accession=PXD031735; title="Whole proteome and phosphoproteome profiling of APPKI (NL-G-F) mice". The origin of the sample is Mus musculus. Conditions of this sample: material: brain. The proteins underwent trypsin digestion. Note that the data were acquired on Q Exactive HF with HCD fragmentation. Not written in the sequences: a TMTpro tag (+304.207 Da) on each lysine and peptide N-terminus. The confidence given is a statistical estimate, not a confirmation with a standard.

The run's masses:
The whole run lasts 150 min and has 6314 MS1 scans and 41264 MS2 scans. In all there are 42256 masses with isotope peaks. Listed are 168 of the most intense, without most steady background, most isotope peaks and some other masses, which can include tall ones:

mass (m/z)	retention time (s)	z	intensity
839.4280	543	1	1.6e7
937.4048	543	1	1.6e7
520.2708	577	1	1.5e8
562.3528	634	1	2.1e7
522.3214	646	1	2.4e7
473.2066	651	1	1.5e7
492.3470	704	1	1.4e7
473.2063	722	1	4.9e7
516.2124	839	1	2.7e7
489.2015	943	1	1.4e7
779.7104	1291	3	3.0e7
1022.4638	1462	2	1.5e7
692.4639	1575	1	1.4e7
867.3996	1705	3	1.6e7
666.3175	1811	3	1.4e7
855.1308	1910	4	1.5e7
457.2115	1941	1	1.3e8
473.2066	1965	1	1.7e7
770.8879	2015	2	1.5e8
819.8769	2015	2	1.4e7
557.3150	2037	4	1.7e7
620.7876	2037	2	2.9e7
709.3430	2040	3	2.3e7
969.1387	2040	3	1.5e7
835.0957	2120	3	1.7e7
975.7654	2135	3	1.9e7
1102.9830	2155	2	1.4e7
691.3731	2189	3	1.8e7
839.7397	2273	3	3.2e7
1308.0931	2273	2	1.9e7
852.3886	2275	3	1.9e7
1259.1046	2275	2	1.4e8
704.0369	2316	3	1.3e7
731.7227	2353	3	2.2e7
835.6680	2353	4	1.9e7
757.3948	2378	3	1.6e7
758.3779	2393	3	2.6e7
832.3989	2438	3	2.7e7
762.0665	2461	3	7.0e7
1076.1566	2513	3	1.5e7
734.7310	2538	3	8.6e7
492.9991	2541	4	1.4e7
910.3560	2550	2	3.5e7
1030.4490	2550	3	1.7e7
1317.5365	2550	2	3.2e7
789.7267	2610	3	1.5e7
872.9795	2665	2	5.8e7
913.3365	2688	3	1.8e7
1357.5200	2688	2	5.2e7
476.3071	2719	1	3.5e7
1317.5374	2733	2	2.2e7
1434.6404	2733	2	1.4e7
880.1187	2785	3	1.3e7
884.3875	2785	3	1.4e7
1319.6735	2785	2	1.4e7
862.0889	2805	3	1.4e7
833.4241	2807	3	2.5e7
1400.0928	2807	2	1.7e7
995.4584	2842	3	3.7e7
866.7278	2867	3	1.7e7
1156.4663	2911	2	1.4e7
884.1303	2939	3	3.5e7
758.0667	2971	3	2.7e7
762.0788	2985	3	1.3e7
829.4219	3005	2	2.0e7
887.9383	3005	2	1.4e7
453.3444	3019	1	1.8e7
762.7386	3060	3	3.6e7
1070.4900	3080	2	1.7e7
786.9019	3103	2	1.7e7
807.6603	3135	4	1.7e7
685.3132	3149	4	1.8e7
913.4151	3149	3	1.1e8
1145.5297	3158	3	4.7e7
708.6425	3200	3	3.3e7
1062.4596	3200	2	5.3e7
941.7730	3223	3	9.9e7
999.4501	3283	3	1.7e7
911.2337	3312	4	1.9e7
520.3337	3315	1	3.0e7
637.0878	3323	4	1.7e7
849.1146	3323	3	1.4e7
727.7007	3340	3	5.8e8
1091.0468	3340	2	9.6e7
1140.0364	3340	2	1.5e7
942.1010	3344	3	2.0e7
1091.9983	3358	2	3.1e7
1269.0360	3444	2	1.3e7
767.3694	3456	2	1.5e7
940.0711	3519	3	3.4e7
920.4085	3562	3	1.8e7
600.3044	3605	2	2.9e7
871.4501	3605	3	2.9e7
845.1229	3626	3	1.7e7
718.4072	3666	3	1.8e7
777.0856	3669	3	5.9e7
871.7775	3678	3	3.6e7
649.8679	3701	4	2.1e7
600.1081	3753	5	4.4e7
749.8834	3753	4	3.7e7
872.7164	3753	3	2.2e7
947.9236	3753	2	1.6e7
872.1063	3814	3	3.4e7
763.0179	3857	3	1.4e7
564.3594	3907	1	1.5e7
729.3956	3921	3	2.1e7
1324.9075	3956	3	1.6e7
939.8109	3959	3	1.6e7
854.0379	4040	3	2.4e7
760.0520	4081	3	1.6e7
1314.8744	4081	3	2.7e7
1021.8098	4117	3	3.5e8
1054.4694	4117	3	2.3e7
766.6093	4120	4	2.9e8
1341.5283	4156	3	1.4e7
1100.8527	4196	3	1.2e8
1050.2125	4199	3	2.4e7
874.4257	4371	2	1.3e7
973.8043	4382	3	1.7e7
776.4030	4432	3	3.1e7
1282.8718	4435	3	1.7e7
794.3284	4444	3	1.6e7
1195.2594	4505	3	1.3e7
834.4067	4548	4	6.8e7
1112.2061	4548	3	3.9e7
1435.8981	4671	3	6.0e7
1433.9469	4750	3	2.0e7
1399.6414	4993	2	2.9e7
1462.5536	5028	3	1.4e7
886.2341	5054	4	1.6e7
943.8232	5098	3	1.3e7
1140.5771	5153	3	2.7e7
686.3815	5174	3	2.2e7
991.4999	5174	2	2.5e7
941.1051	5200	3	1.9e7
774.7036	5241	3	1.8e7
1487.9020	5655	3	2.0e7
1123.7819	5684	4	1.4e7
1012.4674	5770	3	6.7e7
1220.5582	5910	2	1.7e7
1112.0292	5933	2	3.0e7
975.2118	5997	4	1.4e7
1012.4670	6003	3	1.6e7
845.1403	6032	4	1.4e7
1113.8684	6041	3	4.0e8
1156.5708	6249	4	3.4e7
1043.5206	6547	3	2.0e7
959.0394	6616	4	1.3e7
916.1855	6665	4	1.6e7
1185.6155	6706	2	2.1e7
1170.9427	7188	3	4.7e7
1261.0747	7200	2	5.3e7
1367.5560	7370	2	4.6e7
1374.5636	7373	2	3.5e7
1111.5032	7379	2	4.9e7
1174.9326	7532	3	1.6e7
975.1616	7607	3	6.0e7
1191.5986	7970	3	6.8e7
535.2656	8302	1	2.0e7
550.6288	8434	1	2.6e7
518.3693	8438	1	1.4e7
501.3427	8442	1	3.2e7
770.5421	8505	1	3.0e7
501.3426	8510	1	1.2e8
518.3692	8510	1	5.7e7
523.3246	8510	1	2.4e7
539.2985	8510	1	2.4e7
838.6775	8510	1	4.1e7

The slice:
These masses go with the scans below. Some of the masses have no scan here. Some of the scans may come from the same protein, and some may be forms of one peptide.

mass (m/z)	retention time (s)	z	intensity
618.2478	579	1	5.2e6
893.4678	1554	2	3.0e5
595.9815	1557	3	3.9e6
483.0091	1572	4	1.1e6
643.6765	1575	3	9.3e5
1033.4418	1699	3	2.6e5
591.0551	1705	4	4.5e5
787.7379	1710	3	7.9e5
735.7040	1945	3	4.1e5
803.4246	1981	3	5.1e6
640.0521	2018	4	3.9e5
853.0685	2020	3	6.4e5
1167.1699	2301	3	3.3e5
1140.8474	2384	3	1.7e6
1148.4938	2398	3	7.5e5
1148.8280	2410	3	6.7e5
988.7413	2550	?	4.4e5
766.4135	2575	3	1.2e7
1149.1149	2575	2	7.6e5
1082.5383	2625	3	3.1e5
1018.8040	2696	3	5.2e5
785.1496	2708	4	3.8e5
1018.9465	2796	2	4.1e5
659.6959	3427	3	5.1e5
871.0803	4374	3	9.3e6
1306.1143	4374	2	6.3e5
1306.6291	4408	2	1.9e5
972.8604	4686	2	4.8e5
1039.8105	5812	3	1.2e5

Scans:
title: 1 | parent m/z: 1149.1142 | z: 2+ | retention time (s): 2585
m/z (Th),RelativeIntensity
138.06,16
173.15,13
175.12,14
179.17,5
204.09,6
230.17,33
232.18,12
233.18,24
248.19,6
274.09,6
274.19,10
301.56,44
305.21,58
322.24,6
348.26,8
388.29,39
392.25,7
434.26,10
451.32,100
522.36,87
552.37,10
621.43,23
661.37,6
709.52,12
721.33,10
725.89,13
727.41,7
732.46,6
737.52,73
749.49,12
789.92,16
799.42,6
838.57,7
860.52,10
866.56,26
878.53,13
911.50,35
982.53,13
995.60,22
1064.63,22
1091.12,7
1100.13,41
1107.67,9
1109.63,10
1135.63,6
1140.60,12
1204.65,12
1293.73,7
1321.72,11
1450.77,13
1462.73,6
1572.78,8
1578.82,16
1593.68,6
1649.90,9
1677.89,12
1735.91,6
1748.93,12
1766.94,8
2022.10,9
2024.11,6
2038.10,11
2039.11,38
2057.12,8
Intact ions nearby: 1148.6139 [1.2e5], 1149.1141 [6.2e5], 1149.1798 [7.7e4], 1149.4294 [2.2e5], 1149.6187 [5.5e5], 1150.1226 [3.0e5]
Fragment annotation:
- y1+, 451.32
- y2+, 522.36
- y3+, 621.43
- y4+, 749.49
- y5+, 878.53
- y8+, 1135.63
- b1+, 737.52
- b2+, 866.56
- b3+, 995.60
- y4-NH3+, 732.46
- y5-H2O+, 860.52
- y9-H3PO4+, 1204.65
- y11-H3PO4+, 1462.73
- b4-H3PO4+, 1064.63
- b7-H3PO4+, 1321.72
- b7-H3PO4++, 661.37
- b8-H3PO4+, 1450.77
- b8-H3PO4++, 725.89
- b9-H3PO4+, 1578.82
- b9-H3PO4++, 789.92
- b10-H3PO4+, 1677.89
- b11-H3PO4+, 1748.93
- a1+, 709.52
- a2+, 838.57
- parent-H3PO4++, 1100.13
- parent-NH3++, 1140.60
- intact tag, 305.21
Suggested sequence: KEES(+79.97)AGEEQVAK (prob. 99%)

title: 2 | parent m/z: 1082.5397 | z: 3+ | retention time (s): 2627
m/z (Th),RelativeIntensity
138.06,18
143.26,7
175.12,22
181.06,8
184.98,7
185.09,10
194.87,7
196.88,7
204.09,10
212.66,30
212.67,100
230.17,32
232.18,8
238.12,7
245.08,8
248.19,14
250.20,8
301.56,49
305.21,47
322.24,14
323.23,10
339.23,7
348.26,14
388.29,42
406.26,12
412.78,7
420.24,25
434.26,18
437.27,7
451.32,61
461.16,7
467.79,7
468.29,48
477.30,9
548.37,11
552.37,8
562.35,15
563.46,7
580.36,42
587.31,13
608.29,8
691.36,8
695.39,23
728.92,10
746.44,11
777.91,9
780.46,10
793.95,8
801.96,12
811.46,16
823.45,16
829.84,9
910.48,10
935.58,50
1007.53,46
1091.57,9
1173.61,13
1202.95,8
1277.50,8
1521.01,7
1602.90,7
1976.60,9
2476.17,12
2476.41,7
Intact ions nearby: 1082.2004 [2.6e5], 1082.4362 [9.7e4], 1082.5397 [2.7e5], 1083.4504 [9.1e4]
Fragment annotation:
- y1+, 451.32
- y2+, 580.36
- y3+, 695.39
- y5+, 823.45
- y6+, 910.48
- y7+, 1007.53
- b1+, 420.24
- y2-H2O+, 562.35
- b3-H3PO4+, 935.58
- b3-H3PO4++, 468.29
- b8-H2O++, 777.91
- b9-H3PO4+, 1602.90
- b9-H3PO4++, 801.96
- intact tag, 305.21
Suggested sequence: DKT(+79.97)PVQSQQPSATT(+79.97)PSGADEK selected as M+1 (prob. 45%) / DKT(+79.97)PVQSQQPS(+79.97)ATTPSGADEK selected as M+1 (prob. 20%) / DKT(+79.97)PVQSQQPSAT(+79.97)TPSGADEK selected as M+1 (prob. 15%)

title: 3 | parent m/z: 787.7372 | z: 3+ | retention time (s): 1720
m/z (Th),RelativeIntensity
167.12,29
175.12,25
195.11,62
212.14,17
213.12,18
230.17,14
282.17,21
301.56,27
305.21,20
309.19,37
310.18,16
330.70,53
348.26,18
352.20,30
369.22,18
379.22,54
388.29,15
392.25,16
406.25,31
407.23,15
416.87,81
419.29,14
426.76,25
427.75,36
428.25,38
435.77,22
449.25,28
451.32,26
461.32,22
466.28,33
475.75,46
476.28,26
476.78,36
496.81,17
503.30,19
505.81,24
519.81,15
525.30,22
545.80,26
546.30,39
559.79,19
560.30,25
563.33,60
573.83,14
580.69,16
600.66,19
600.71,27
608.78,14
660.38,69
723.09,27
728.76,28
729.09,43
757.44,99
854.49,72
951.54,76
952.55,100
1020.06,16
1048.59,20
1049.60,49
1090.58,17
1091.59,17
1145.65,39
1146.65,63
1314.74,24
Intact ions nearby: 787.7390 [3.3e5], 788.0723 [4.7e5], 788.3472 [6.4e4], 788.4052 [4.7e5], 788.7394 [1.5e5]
Fragment annotation:
- y1+, 175.12
- y3+, 369.22
- y4+, 466.28
- y5+, 563.33
- y5++, 282.17
- y6+, 660.38
- y6++, 330.70
- y7+, 757.44
- y7++, 379.22
- y8+, 854.49
- y8++, 427.75
- y9+, 951.54
- y9++, 476.28
- y10+, 1048.59
- y11+, 1145.65
- b1+, 461.32
- b7++, 608.78
- y3-NH3+, 352.20
- y4-NH3+, 449.25
- y5-NH3+, 546.30
- b4-H3PO4++, 392.25
- b5-H3PO4++, 475.75
- b7-H3PO4++, 559.79
- internal-PP-CO, 167.12
- internal-PP, 195.11
- intact tag, 305.21
- y8++ iso1, 428.25
- b7-H3PO4++ iso1, 560.30
Suggested sequence: RRS(+79.97)PS(+79.97)PAPPPPPPPPPPR (prob. 99%)

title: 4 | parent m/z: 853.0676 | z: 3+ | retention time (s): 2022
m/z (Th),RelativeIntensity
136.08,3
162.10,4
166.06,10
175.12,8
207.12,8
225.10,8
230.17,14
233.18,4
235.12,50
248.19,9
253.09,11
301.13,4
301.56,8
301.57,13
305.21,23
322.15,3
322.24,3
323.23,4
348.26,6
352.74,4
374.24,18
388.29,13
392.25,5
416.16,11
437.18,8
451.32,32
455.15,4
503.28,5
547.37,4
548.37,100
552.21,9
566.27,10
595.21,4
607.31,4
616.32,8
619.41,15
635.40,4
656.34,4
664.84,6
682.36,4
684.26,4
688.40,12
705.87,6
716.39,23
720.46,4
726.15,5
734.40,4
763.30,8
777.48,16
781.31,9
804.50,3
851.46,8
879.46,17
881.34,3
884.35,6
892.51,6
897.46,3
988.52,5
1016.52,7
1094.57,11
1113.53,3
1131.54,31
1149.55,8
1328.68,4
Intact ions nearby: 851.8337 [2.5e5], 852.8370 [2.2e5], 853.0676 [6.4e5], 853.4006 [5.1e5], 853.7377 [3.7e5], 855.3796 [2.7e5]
Fragment annotation:
- y1+, 451.32
- y2+, 548.37
- y3+, 619.41
- y4+, 720.46
- y5+, 777.48
- y6+, 892.51
- y8+, 1094.57
- y9++, 616.32
- y10+, 1328.68
- y10++, 664.84
- y9-H2O++, 607.31
- b2-H3PO4+, 503.28
- b5-H3PO4+, 716.39
- b6-H3PO4+, 879.46
- b7-H3PO4+, 1016.52
- b8-H3PO4+, 1131.54
- b8-H3PO4++, 566.27
- internal-PH-CO, 207.12
- internal-HS, 225.10
- internal-PH, 235.12
- internal-HD, 253.09
- internal-YH, 301.13
- internal-PHS, 322.15
- internal-YHD, 416.16
- internal-DPHS, 437.18
- internal-HSDD, 455.15
- internal-PHSDD, 552.21
- immonium Y, 136.08
- intact tag, 305.21
Suggested sequence: S(+79.97)EGGVYHDPHSDDGTAPK (prob. 99%)

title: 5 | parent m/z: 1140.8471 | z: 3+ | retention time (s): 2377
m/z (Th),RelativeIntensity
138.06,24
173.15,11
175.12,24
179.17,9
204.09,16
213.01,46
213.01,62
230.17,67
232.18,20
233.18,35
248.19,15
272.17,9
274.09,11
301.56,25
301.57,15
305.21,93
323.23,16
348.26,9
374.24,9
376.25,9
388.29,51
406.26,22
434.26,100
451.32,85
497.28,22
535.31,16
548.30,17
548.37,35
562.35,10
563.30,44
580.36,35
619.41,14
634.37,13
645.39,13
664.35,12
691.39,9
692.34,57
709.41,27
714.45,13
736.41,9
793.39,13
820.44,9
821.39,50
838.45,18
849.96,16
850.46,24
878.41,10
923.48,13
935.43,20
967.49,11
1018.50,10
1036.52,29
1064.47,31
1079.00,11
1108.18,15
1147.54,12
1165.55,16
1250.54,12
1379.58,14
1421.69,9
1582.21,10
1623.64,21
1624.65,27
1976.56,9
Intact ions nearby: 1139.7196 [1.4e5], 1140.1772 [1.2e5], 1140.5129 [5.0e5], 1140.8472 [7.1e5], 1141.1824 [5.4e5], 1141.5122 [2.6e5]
Fragment annotation:
- y1+, 451.32
- y2+, 580.36
- y3+, 709.41
- y4+, 838.45
- y5+, 967.49
- b1+, 434.26
- b2+, 563.30
- b3+, 692.34
- b4+, 821.39
- b5+, 878.41
- b6+, 935.43
- b7+, 1064.47
- b9+, 1250.54
- b10+, 1379.58
- b12+, 1623.64
- b14++, 1079.00
- y2-H2O+, 562.35
- y3-H2O+, 691.39
- y4-H2O+, 820.44
- y6-H3PO4+, 1036.52
- y7-H3PO4+, 1165.55
- y9-H3PO4++, 849.96
- a1+, 406.26
- a2+, 535.31
- a3+, 664.35
- a4+, 793.39
- intact tag, 305.21
- y9-H3PO4++ iso1, 850.46
- b12+ iso1, 1624.65
Suggested sequence: EEEEGGEGEEEDTKES(+79.97)EEEEK selected as M+1 (prob. 98%)

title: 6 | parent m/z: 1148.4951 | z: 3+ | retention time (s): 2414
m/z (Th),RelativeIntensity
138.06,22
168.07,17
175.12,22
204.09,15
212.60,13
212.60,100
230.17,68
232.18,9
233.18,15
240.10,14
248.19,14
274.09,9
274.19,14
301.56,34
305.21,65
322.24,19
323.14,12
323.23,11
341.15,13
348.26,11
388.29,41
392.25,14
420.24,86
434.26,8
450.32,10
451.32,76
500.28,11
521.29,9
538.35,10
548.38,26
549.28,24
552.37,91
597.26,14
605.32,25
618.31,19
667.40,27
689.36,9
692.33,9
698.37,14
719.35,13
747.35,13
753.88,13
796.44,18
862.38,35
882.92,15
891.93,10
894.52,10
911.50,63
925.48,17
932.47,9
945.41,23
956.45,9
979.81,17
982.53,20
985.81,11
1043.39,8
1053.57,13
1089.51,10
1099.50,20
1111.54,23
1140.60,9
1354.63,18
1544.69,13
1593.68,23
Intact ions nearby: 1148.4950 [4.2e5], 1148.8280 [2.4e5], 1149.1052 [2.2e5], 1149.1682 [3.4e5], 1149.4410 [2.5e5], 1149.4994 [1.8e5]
Fragment annotation:
- y1+, 451.32
- y2+, 552.37
- y3+, 667.40
- y4+, 796.44
- y5+, 925.48
- y7+, 1111.54
- y10+, 1354.63
- b1+, 420.24
- b2+, 549.28
- b3-H3PO4+, 618.31
- b4-H3PO4+, 747.35
- b5-H3PO4+, 862.38
- b6-H3PO4+, 1043.39
- a1+, 392.25
- a2+, 521.29
- intact tag, 305.21
Suggested sequence: DES(+79.97)EDT(+79.97)KEEEEGGEGEEEDTK (prob. 99%)

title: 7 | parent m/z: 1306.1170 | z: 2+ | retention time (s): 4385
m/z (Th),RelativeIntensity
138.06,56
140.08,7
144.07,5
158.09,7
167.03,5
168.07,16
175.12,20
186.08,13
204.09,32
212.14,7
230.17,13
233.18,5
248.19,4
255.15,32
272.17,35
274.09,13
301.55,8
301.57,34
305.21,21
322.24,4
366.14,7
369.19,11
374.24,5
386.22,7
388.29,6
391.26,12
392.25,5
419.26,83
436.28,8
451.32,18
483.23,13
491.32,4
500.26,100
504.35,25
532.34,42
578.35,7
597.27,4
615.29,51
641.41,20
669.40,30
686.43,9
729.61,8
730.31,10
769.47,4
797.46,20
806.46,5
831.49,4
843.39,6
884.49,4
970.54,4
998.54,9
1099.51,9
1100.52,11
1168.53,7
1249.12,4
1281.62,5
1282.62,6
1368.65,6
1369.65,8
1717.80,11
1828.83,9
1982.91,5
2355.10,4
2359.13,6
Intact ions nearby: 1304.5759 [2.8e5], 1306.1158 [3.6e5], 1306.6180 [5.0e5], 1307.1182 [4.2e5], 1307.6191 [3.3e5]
Fragment annotation:
- y1+, 175.12
- y2+, 272.17
- y3+, 386.22
- y4+, 500.26
- y5+, 615.29
- y6+, 730.31
- y7+, 843.39
- y10+, 1099.51
- b1+, 419.26
- b2+, 532.34
- b3+, 669.40
- b4+, 797.46
- b5+, 884.49
- b6+, 998.54
- y1-NH3+, 158.09
- y2-NH3+, 255.15
- y3-NH3+, 369.19
- y4-NH3+, 483.23
- y5-H2O+, 597.27
- y11-H3PO4+, 1168.53
- y12-H3PO4+, 1281.62
- y13-H3PO4+, 1368.65
- a1+, 391.26
- a2+, 504.35
- a3+, 641.41
- a4+, 769.47
- a6+, 970.54
- intact tag, 305.21
- y10+ iso1, 1100.52
- y12-H3PO4+ iso1, 1282.62
- y13-H3PO4+ iso1, 1369.65
Suggested sequence: NLHQSNFSLS(+79.97)GAQIDDNNPR (prob. 95%)

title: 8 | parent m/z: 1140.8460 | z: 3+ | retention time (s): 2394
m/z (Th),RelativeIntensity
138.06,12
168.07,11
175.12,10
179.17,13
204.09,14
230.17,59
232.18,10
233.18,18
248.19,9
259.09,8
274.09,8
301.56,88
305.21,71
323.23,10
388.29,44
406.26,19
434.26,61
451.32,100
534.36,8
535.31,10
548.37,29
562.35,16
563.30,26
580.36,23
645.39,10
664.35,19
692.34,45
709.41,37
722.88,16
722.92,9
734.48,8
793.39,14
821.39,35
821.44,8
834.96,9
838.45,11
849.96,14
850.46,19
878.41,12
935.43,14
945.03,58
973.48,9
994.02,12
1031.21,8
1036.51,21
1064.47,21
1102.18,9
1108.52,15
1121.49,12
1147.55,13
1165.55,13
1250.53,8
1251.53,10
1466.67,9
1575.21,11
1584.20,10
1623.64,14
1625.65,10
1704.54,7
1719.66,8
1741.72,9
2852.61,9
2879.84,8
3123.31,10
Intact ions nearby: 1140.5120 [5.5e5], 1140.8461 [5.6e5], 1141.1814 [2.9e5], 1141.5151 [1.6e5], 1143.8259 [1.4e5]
Fragment annotation:
- y1+, 451.32
- y2+, 580.36
- y3+, 709.41
- y4+, 838.45
- b1+, 434.26
- b2+, 563.30
- b3+, 692.34
- b4+, 821.39
- b5+, 878.41
- b6+, 935.43
- b7+, 1064.47
- b8+, 1121.49
- b9+, 1250.53
- b12+, 1623.64
- y2-H2O+, 562.35
- y6-H3PO4+, 1036.51
- y7-H3PO4+, 1165.55
- y9-H3PO4++, 849.96
- a1+, 406.26
- a2+, 535.31
- a3+, 664.35
- a4+, 793.39
- internal-EE, 259.09
- internal-TK, 534.36
- intact tag, 305.21
- y9-H3PO4++ iso1, 850.46
- b9+ iso1, 1251.53
Suggested sequence: EEEEGGEGEEEDTKES(+79.97)EEEEK selected as M+1 (prob. 95%)

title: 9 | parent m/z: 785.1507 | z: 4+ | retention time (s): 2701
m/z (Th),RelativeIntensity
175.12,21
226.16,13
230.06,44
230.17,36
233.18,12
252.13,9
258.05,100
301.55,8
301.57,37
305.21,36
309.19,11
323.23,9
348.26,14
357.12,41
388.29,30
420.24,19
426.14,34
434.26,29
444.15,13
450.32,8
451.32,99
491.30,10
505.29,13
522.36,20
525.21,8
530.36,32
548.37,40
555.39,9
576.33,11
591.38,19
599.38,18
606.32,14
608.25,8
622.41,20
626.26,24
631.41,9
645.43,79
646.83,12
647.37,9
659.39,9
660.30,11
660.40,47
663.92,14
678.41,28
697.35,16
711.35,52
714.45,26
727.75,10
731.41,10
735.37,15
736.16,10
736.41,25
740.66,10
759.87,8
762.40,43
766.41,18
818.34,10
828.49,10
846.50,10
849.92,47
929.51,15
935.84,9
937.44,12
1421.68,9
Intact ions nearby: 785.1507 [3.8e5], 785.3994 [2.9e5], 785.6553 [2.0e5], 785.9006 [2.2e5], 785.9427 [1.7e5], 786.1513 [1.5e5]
Fragment annotation:
- y1+, 451.32
- y2+, 548.37
- y3+, 645.43
- b1+, 434.26
- b2+, 505.29
- b3+, 576.33
- b4+, 647.37
- b5+, 762.40
- b10++, 646.83
- b11+, 1421.68
- b11++, 711.35
- b12++, 759.87
- y2-H2O+, 530.36
- y4-H3PO4+, 714.45
- y6-H3PO4++, 622.41
- b14-H3PO4++, 849.92
- intact tag, 305.21
Suggested sequence: EAAADTSGREEPPT(+79.97)PKS(+79.97)PPK (prob. 99%)

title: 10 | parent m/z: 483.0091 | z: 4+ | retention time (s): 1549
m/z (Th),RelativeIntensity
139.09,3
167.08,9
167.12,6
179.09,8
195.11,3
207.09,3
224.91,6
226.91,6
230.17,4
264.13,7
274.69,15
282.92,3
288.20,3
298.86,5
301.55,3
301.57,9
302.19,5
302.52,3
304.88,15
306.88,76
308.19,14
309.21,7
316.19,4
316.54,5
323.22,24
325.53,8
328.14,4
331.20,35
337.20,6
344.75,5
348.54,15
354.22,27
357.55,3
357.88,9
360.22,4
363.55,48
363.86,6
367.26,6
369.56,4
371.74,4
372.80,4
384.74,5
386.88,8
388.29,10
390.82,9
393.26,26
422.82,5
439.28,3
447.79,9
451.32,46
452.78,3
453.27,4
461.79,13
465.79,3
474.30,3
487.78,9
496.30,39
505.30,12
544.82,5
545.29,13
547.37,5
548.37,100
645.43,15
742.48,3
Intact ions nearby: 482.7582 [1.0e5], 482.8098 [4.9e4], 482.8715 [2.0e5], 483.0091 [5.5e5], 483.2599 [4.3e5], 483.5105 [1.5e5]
Fragment annotation:
- y1+, 451.32
- y2+, 548.37
- y2++, 274.69
- y3+, 645.43
- y3++, 323.22
- y4+, 742.48
- y4++, 371.74
- b2++, 309.21
- b4-H3PO4++, 393.26
- b5-H3PO4++, 461.79
- b6-H3PO4++, 545.29
Suggested sequence: RRVS(+79.97)HS(+79.97)PPPK (prob. 99%)

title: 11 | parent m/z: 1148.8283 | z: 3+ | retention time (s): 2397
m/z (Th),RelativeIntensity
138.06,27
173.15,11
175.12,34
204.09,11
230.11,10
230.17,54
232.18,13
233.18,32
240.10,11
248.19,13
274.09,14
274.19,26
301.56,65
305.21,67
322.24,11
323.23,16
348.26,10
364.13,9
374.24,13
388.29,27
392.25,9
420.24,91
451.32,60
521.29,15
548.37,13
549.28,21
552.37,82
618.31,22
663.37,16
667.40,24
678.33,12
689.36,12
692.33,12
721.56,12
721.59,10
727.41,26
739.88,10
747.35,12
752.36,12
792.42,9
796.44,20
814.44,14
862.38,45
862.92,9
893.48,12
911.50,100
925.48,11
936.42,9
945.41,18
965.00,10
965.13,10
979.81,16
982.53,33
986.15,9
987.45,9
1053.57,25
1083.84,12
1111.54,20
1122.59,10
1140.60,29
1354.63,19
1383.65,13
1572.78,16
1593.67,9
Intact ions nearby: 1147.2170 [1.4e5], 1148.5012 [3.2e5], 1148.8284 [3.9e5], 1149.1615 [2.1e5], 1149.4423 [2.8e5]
Fragment annotation:
- y1+, 451.32
- y2+, 552.37
- y3+, 667.40
- y4+, 796.44
- y5+, 925.48
- y7+, 1111.54
- y10+, 1354.63
- b1+, 420.24
- b2+, 549.28
- b3-H3PO4+, 618.31
- b4-H3PO4+, 747.35
- b5-H3PO4+, 862.38
- a1+, 392.25
- a2+, 521.29
- intact tag, 305.21
Suggested sequence: DES(+79.97)EDT(+79.97)KEEEEGGEGEEEDTK selected as M+1 (prob. 99%)

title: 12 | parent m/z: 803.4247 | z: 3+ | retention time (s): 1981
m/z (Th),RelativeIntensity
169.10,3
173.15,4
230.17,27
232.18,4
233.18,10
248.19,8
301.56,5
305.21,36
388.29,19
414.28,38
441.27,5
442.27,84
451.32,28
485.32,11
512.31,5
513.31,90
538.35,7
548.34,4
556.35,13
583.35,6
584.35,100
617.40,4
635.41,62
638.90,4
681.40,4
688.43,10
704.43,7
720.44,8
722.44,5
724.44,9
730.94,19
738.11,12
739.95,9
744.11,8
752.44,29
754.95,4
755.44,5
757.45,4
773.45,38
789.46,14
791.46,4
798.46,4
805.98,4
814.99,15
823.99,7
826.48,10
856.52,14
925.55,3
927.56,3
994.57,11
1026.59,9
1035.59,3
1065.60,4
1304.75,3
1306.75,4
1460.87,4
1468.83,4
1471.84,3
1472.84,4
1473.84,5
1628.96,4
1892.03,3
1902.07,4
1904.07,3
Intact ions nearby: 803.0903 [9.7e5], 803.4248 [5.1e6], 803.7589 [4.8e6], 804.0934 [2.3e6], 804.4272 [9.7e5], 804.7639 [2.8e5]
Fragment annotation:
- y1+, 451.32
- y2+, 538.35
- y3+, 635.41
- b1+, 442.27
- b2+, 513.31
- b3+, 584.35
- b4+, 681.40
- b5+, 752.44
- b9++, 720.44
- y3-H2O+, 617.40
- y4-H3PO4+, 704.43
- b10-H3PO4++, 754.95
- a1+, 414.28
- a2+, 485.32
- a3+, 556.35
- a5+, 724.44
- internal-AP, 169.10
- internal-PSAK, 688.43
- internal-PAPSAK, 856.52
- intact tag, 305.21
Suggested sequence: HAAPAPSAKS(+79.97)S(+79.97)PSK (prob. 40%) / HAAPAPS(+79.97)AKSS(+79.97)PSK (prob. 35%) / HAAPAPS(+79.97)AKS(+79.97)SPSK (prob. 20%)

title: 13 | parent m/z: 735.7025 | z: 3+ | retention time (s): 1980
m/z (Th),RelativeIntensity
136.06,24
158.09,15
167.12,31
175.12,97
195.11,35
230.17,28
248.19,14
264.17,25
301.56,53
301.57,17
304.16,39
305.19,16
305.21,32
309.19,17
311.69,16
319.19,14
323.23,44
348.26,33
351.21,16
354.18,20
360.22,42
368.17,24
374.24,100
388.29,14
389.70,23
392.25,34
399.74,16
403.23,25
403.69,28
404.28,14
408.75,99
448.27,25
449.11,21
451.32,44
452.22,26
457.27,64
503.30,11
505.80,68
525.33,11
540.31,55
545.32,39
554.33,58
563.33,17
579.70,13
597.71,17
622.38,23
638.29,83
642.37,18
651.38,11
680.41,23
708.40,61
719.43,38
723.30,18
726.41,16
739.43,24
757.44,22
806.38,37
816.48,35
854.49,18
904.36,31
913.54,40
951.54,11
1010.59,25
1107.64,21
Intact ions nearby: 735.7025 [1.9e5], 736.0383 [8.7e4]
Fragment annotation:
- y1+, 175.12
- y4+, 525.33
- y5+, 622.38
- y5++, 311.69
- y6+, 719.43
- y6++, 360.22
- y7+, 816.48
- y7++, 408.75
- y8+, 913.54
- y8++, 457.27
- y9+, 1010.59
- y9++, 505.80
- y10+, 1107.64
- y10++, 554.33
- y12++, 651.38
- b5+, 904.36
- y1-NH3+, 158.09
- b3-H3PO4+, 638.29
- b5-H3PO4+, 806.38
- internal-PP-CO, 167.12
- internal-PP, 195.11
- internal-PPR, 351.21
- internal-PPPR, 448.27
- internal-PPPPR, 545.32
- internal-PPPPPR, 642.37
- intact tag, 305.21
Suggested sequence: S(+79.97)PS(+79.97)PAPPPPPPPPPPRR (prob. 99%)

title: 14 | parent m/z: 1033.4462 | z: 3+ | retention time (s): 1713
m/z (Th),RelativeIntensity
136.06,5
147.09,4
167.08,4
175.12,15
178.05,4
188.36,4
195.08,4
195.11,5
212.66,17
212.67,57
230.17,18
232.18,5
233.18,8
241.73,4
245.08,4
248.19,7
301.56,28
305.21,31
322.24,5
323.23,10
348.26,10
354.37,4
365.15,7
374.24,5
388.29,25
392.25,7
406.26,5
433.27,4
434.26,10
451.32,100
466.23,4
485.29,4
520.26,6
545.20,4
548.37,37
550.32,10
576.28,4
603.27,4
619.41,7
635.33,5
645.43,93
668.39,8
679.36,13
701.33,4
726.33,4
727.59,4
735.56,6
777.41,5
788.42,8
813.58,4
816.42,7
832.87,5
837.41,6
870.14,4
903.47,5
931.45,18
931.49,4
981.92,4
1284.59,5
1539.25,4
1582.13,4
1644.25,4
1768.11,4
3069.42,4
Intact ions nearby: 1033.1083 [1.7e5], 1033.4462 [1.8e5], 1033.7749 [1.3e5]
Fragment annotation:
- y1+, 451.32
- y2+, 548.37
- y3+, 645.43
- y7++, 603.27
- b1+, 406.26
- b3+, 550.32
- b4+, 679.36
- b5+, 816.42
- b6+, 931.45
- b6++, 466.23
- a5+, 788.42
- internal-PP, 195.11
- internal-PM(+15.99)DGQ, 545.20
- intact tag, 305.21
Suggested sequence: TGSEHN(+0.98)GPM(+15.99)DGQSGSET(+79.97)S(+79.97)PDPPK selected as M+1 (prob. 90%)

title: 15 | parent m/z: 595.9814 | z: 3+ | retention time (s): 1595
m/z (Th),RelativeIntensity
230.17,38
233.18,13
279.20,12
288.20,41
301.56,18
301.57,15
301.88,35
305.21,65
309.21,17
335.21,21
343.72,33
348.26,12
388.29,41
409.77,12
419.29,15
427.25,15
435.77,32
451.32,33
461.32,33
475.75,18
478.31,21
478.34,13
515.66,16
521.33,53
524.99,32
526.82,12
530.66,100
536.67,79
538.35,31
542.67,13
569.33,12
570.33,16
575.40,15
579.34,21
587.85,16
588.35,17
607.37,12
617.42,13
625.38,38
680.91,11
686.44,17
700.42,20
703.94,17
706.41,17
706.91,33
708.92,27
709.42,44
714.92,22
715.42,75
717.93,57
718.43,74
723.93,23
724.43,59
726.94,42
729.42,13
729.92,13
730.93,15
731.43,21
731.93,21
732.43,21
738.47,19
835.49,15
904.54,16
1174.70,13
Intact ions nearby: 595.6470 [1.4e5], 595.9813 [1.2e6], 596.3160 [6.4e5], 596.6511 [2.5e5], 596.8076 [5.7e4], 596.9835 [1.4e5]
Fragment annotation:
- y1+, 451.32
- y2+, 538.35
- y3+, 625.38
- y4+, 738.47
- b1+, 461.32
- b2+, 617.42
- b2++, 309.21
- y2-NH3+, 521.33
- y3-H2O+, 607.37
- y6-H3PO4+, 904.54
- b3-H3PO4+, 686.44
- b3-H3PO4++, 343.72
- b5-H3PO4++, 475.75
- intact tag, 305.21
Suggested sequence: RRS(+79.97)PS(+79.97)LSSK (prob. 99%)

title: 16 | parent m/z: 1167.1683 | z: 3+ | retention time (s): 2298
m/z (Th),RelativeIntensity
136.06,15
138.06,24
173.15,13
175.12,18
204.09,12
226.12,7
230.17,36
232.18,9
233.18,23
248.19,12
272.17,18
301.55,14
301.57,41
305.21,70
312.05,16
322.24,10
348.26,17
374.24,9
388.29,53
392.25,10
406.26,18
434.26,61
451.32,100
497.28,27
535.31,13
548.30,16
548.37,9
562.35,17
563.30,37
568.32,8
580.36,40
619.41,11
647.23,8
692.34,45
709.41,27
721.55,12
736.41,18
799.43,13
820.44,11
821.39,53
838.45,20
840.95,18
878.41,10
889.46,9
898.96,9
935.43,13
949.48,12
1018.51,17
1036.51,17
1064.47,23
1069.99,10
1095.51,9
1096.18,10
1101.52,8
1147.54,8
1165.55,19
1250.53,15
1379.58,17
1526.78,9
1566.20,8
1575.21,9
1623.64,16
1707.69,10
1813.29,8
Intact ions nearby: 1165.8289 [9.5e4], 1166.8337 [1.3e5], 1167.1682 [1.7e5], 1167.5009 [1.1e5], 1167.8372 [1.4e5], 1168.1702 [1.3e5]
Fragment annotation:
- y1+, 451.32
- y2+, 580.36
- y3+, 709.41
- y4+, 838.45
- b1+, 434.26
- b2+, 563.30
- b3+, 692.34
- b4+, 821.39
- b5+, 878.41
- b6+, 935.43
- b7+, 1064.47
- b9+, 1250.53
- b10+, 1379.58
- b12+, 1623.64
- y2-H2O+, 562.35
- y4-H2O+, 820.44
- y5-H2O+, 949.48
- y6-H3PO4+, 1036.51
- y7-H3PO4+, 1165.55
- y8-H3PO4++, 799.43
- b14-H3PO4++, 1069.99
- a1+, 406.26
- a2+, 535.31
- intact tag, 305.21
Suggested sequence: EEEEGGEGEEEDT(+79.97)KES(+79.97)EEEEK (prob. 99%)

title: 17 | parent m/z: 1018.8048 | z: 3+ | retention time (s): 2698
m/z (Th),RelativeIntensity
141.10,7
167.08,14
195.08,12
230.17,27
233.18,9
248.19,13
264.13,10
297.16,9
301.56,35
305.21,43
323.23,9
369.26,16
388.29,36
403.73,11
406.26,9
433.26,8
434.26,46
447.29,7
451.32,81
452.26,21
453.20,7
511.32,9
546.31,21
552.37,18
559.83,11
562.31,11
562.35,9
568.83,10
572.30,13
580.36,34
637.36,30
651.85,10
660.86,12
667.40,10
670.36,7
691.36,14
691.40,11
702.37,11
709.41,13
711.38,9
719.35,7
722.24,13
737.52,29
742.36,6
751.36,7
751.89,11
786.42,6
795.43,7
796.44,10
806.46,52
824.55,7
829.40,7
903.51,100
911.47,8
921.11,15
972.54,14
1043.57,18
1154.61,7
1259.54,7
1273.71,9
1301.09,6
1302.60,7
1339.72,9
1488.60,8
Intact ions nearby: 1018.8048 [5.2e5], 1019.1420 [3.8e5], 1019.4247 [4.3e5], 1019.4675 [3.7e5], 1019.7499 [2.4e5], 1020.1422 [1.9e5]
Fragment annotation:
- y1+, 451.32
- y2+, 580.36
- y3+, 709.41
- y4+, 806.46
- y4++, 403.73
- y5+, 903.51
- y5++, 452.26
- y10++, 719.35
- b1+, 737.52
- b1++, 369.26
- b2+, 824.55
- y2-H2O+, 562.35
- y3-H2O+, 691.40
- y6-H3PO4+, 972.54
- y7-H3PO4+, 1043.57
- y10-H3PO4+, 1339.72
- y10-H3PO4++, 670.36
- b3-H3PO4++, 447.29
- b4-H3PO4++, 511.32
- b5-H3PO4++, 568.83
- internal-PAQ, 297.16
- internal-PPEE, 453.20
- intact tag, 305.21
Suggested sequence: KSS(+79.97)QDSDT(+79.97)PAQAS(+79.97)PPEEK (prob. 80%) / KSS(+79.97)QDS(+79.97)DTPAQAS(+79.97)PPEEK (prob. 15%)

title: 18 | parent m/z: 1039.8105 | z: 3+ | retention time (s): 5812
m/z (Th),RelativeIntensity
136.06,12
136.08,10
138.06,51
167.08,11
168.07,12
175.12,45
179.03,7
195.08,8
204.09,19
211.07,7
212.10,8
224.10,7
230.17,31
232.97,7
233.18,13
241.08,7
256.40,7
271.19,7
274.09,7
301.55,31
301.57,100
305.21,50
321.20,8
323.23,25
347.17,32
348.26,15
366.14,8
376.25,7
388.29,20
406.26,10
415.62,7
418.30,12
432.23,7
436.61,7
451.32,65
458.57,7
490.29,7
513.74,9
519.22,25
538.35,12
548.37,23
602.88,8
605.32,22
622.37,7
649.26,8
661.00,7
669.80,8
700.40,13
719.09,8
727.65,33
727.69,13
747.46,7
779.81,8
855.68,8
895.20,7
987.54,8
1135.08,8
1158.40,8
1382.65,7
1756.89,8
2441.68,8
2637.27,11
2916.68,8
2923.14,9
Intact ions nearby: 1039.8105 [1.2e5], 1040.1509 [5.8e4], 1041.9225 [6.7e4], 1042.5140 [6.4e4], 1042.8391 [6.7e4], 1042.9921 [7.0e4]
Fragment annotation: -
Suggested sequence: none found

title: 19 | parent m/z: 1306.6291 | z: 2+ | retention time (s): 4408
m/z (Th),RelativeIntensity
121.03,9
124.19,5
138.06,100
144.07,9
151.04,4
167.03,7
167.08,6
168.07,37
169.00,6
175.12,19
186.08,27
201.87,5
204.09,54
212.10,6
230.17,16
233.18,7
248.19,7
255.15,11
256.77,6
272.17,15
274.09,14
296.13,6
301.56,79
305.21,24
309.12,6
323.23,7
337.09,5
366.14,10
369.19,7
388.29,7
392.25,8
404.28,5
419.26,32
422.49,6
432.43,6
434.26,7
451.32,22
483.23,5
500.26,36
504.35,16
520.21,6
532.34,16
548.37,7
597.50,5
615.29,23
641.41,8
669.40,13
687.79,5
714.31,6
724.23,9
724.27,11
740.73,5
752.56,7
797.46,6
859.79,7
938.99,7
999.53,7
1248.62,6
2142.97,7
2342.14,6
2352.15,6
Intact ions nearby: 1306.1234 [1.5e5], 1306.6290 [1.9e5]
Fragment annotation:
- y1+, 175.12
- y2+, 272.17
- y4+, 500.26
- y5+, 615.29
- b1+, 419.26
- b2+, 532.34
- b3+, 669.40
- b4+, 797.46
- y2-NH3+, 255.15
- y3-NH3+, 369.19
- y4-NH3+, 483.23
- a2+, 504.35
- a3+, 641.41
- intact tag, 305.21
Suggested sequence: NLHQS(+79.97)NFSLSGAQIDDNNPR selected as M+1 (prob. 45%) / NLHQSNFS(+79.97)LSGAQIDDNNPR selected as M+1 (prob. 25%) / NLHQSNFSLS(+79.97)GAQIDDNNPR selected as M+1 (prob. 20%)

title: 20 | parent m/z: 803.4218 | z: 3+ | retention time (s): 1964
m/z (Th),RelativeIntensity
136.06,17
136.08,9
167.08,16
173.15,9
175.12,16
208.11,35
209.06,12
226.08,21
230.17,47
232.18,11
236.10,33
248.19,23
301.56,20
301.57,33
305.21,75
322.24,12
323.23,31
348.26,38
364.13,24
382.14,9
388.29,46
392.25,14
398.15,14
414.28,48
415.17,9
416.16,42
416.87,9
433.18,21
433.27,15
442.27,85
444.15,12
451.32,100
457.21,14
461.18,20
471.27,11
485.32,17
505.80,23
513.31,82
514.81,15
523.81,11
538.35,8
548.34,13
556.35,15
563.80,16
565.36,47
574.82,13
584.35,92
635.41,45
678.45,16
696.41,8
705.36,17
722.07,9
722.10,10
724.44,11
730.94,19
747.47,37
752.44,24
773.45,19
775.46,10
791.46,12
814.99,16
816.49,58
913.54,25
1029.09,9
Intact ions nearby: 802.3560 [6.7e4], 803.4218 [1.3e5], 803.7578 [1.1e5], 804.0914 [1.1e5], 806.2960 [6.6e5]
Fragment annotation:
- y1+, 451.32
- y2+, 538.35
- y3+, 635.41
- b1+, 442.27
- b2+, 513.31
- b3+, 584.35
- b5+, 752.44
- y5-H3PO4+, 791.46
- a1+, 414.28
- a2+, 485.32
- a3+, 556.35
- a5+, 724.44
- intact tag, 305.21
Suggested sequence: HAAPAPS(+79.97)AKSS(+79.97)PSK (prob. 80%) / HAAPAPS(+79.97)AKS(+79.97)SPSK (prob. 15%)

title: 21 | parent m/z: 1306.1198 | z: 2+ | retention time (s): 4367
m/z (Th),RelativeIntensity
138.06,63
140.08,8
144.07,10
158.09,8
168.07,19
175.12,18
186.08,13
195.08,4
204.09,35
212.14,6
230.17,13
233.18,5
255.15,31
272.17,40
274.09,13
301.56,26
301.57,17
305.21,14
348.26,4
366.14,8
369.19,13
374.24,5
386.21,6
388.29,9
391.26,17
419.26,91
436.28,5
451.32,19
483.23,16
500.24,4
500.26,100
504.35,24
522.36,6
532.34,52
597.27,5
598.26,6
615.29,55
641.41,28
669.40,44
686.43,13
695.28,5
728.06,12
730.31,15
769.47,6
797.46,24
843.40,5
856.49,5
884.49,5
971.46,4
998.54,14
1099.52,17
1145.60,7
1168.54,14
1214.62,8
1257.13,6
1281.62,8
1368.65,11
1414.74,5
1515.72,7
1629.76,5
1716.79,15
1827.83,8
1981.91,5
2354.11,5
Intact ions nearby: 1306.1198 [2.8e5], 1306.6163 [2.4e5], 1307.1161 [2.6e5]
Same precursor as scan 7 and at about the same time. Shared peaks include that scan's y1+, y2+, y3+, y4+, y5+, y6+, y7+ and y10+.
Fragment annotation:
- y1+, 175.12
- y2+, 272.17
- y3+, 386.21
- y4+, 500.26
- y5+, 615.29
- y6+, 730.31
- y7+, 843.40
- y8+, 971.46
- y10+, 1099.52
- b1+, 419.26
- b2+, 532.34
- b3+, 669.40
- b4+, 797.46
- b5+, 884.49
- b6+, 998.54
- b7+, 1145.60
- y1-NH3+, 158.09
- y2-NH3+, 255.15
- y3-NH3+, 369.19
- y4-NH3+, 483.23
- y5-H2O+, 597.27
- y5-NH3+, 598.26
- y11-H3PO4+, 1168.54
- y12-H3PO4+, 1281.62
- y13-H3PO4+, 1368.65
- y14-H3PO4+, 1515.72
- y15-H3PO4+, 1629.76
- y16-H3PO4+, 1716.79
- y18-H3PO4+, 1981.91
- b8-H2O+, 1214.62
- b10-H3PO4+, 1414.74
- a1+, 391.26
- a2+, 504.35
- a3+, 641.41
- a4+, 769.47
- a5+, 856.49
- parent-H3PO4++, 1257.13
- intact tag, 305.21
Suggested sequence: NLHQSNFSLS(+79.97)GAQIDDNNPR (prob. 98%)

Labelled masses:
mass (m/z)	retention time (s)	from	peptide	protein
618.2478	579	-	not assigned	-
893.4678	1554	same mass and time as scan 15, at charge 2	RRS(+79.97)PS(+79.97)LSSK	Srrm1
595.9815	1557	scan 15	RRS(+79.97)PS(+79.97)LSSK	Srrm1
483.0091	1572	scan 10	RRVS(+79.97)HS(+79.97)PPPK	Srrm1
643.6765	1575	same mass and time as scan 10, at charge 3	RRVS(+79.97)HS(+79.97)PPPK	Srrm1
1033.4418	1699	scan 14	TGSEHN(+0.98)GPM(+15.99)DGQSGSET(+79.97)S(+79.97)PDPPK selected as M+1	Hspa4l
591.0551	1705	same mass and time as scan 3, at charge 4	RRS(+79.97)PS(+79.97)PAPPPPPPPPPPR	Srrm1
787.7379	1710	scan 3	RRS(+79.97)PS(+79.97)PAPPPPPPPPPPR	Srrm1
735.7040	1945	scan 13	S(+79.97)PS(+79.97)PAPPPPPPPPPPRR	Srrm1
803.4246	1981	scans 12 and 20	HAAPAPS(+79.97)AKSS(+79.97)PSK (site uncertain)	Crmp1
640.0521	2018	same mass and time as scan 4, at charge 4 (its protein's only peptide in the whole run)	S(+79.97)EGGVYHDPHSDDGTAPK	Cdkl5 (rests on one peptide)
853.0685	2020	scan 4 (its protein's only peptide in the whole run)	S(+79.97)EGGVYHDPHSDDGTAPK	Cdkl5 (rests on one peptide)
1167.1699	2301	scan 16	EEEEGGEGEEEDT(+79.97)KES(+79.97)EEEEK	Nefl
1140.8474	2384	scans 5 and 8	EEEEGGEGEEEDTKES(+79.97)EEEEK selected as M+1	Nefl
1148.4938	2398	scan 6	DES(+79.97)EDT(+79.97)KEEEEGGEGEEEDTK	Nefl
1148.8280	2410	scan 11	DES(+79.97)EDT(+79.97)KEEEEGGEGEEEDTK selected as M+1	Nefl
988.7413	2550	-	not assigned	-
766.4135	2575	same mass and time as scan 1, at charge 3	KEES(+79.97)AGEEQVAK	Nefl
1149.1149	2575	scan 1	KEES(+79.97)AGEEQVAK	Nefl
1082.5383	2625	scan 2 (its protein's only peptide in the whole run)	DKT(+79.97)PVQSQQPSATT(+79.97)PSGADEK selected as M+1 (only a guess)	Psmd2, if the peptide is right (rests on one peptide)
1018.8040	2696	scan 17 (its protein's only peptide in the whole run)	KSS(+79.97)QDSDT(+79.97)PAQAS(+79.97)PPEEK (site uncertain)	Arhgap27 (rests on one peptide)
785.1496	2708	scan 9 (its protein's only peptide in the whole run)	EAAADTSGREEPPT(+79.97)PKS(+79.97)PPK	Fmnl1 (rests on one peptide)
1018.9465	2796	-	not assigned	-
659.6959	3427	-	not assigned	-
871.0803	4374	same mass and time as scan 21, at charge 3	NLHQSNFSLS(+79.97)GAQIDDNNPR	Crmp1
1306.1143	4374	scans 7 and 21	NLHQSNFSLS(+79.97)GAQIDDNNPR	Crmp1
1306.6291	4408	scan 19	NLHQS(+79.97)NFSLSGAQIDDNNPR selected as M+1 (site uncertain)	Crmp1
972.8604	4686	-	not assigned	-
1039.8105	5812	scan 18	not assigned	-

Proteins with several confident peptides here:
- Scans 1, 5, 6, 8, 11 and 16: 3 peptides of Neurofilament light polypeptide (Nefl, P08551). These scans cover residues 501-540 of its 543 residues.
- Scans 3, 10, 13 and 15: 4 peptides of Serine/arginine repetitive matrix protein 1 (Srrm1, Q52KI8). These scans cover residues 570-588, 652-661 and 670-678 of its 946 residues.
- Scans 7, 12, 19, 20 and 21: 2 peptides of Dihydropyrimidinase-related protein 1 (Crmp1, P97427). These scans cover residues 512-525 and 533-552 of its 572 residues.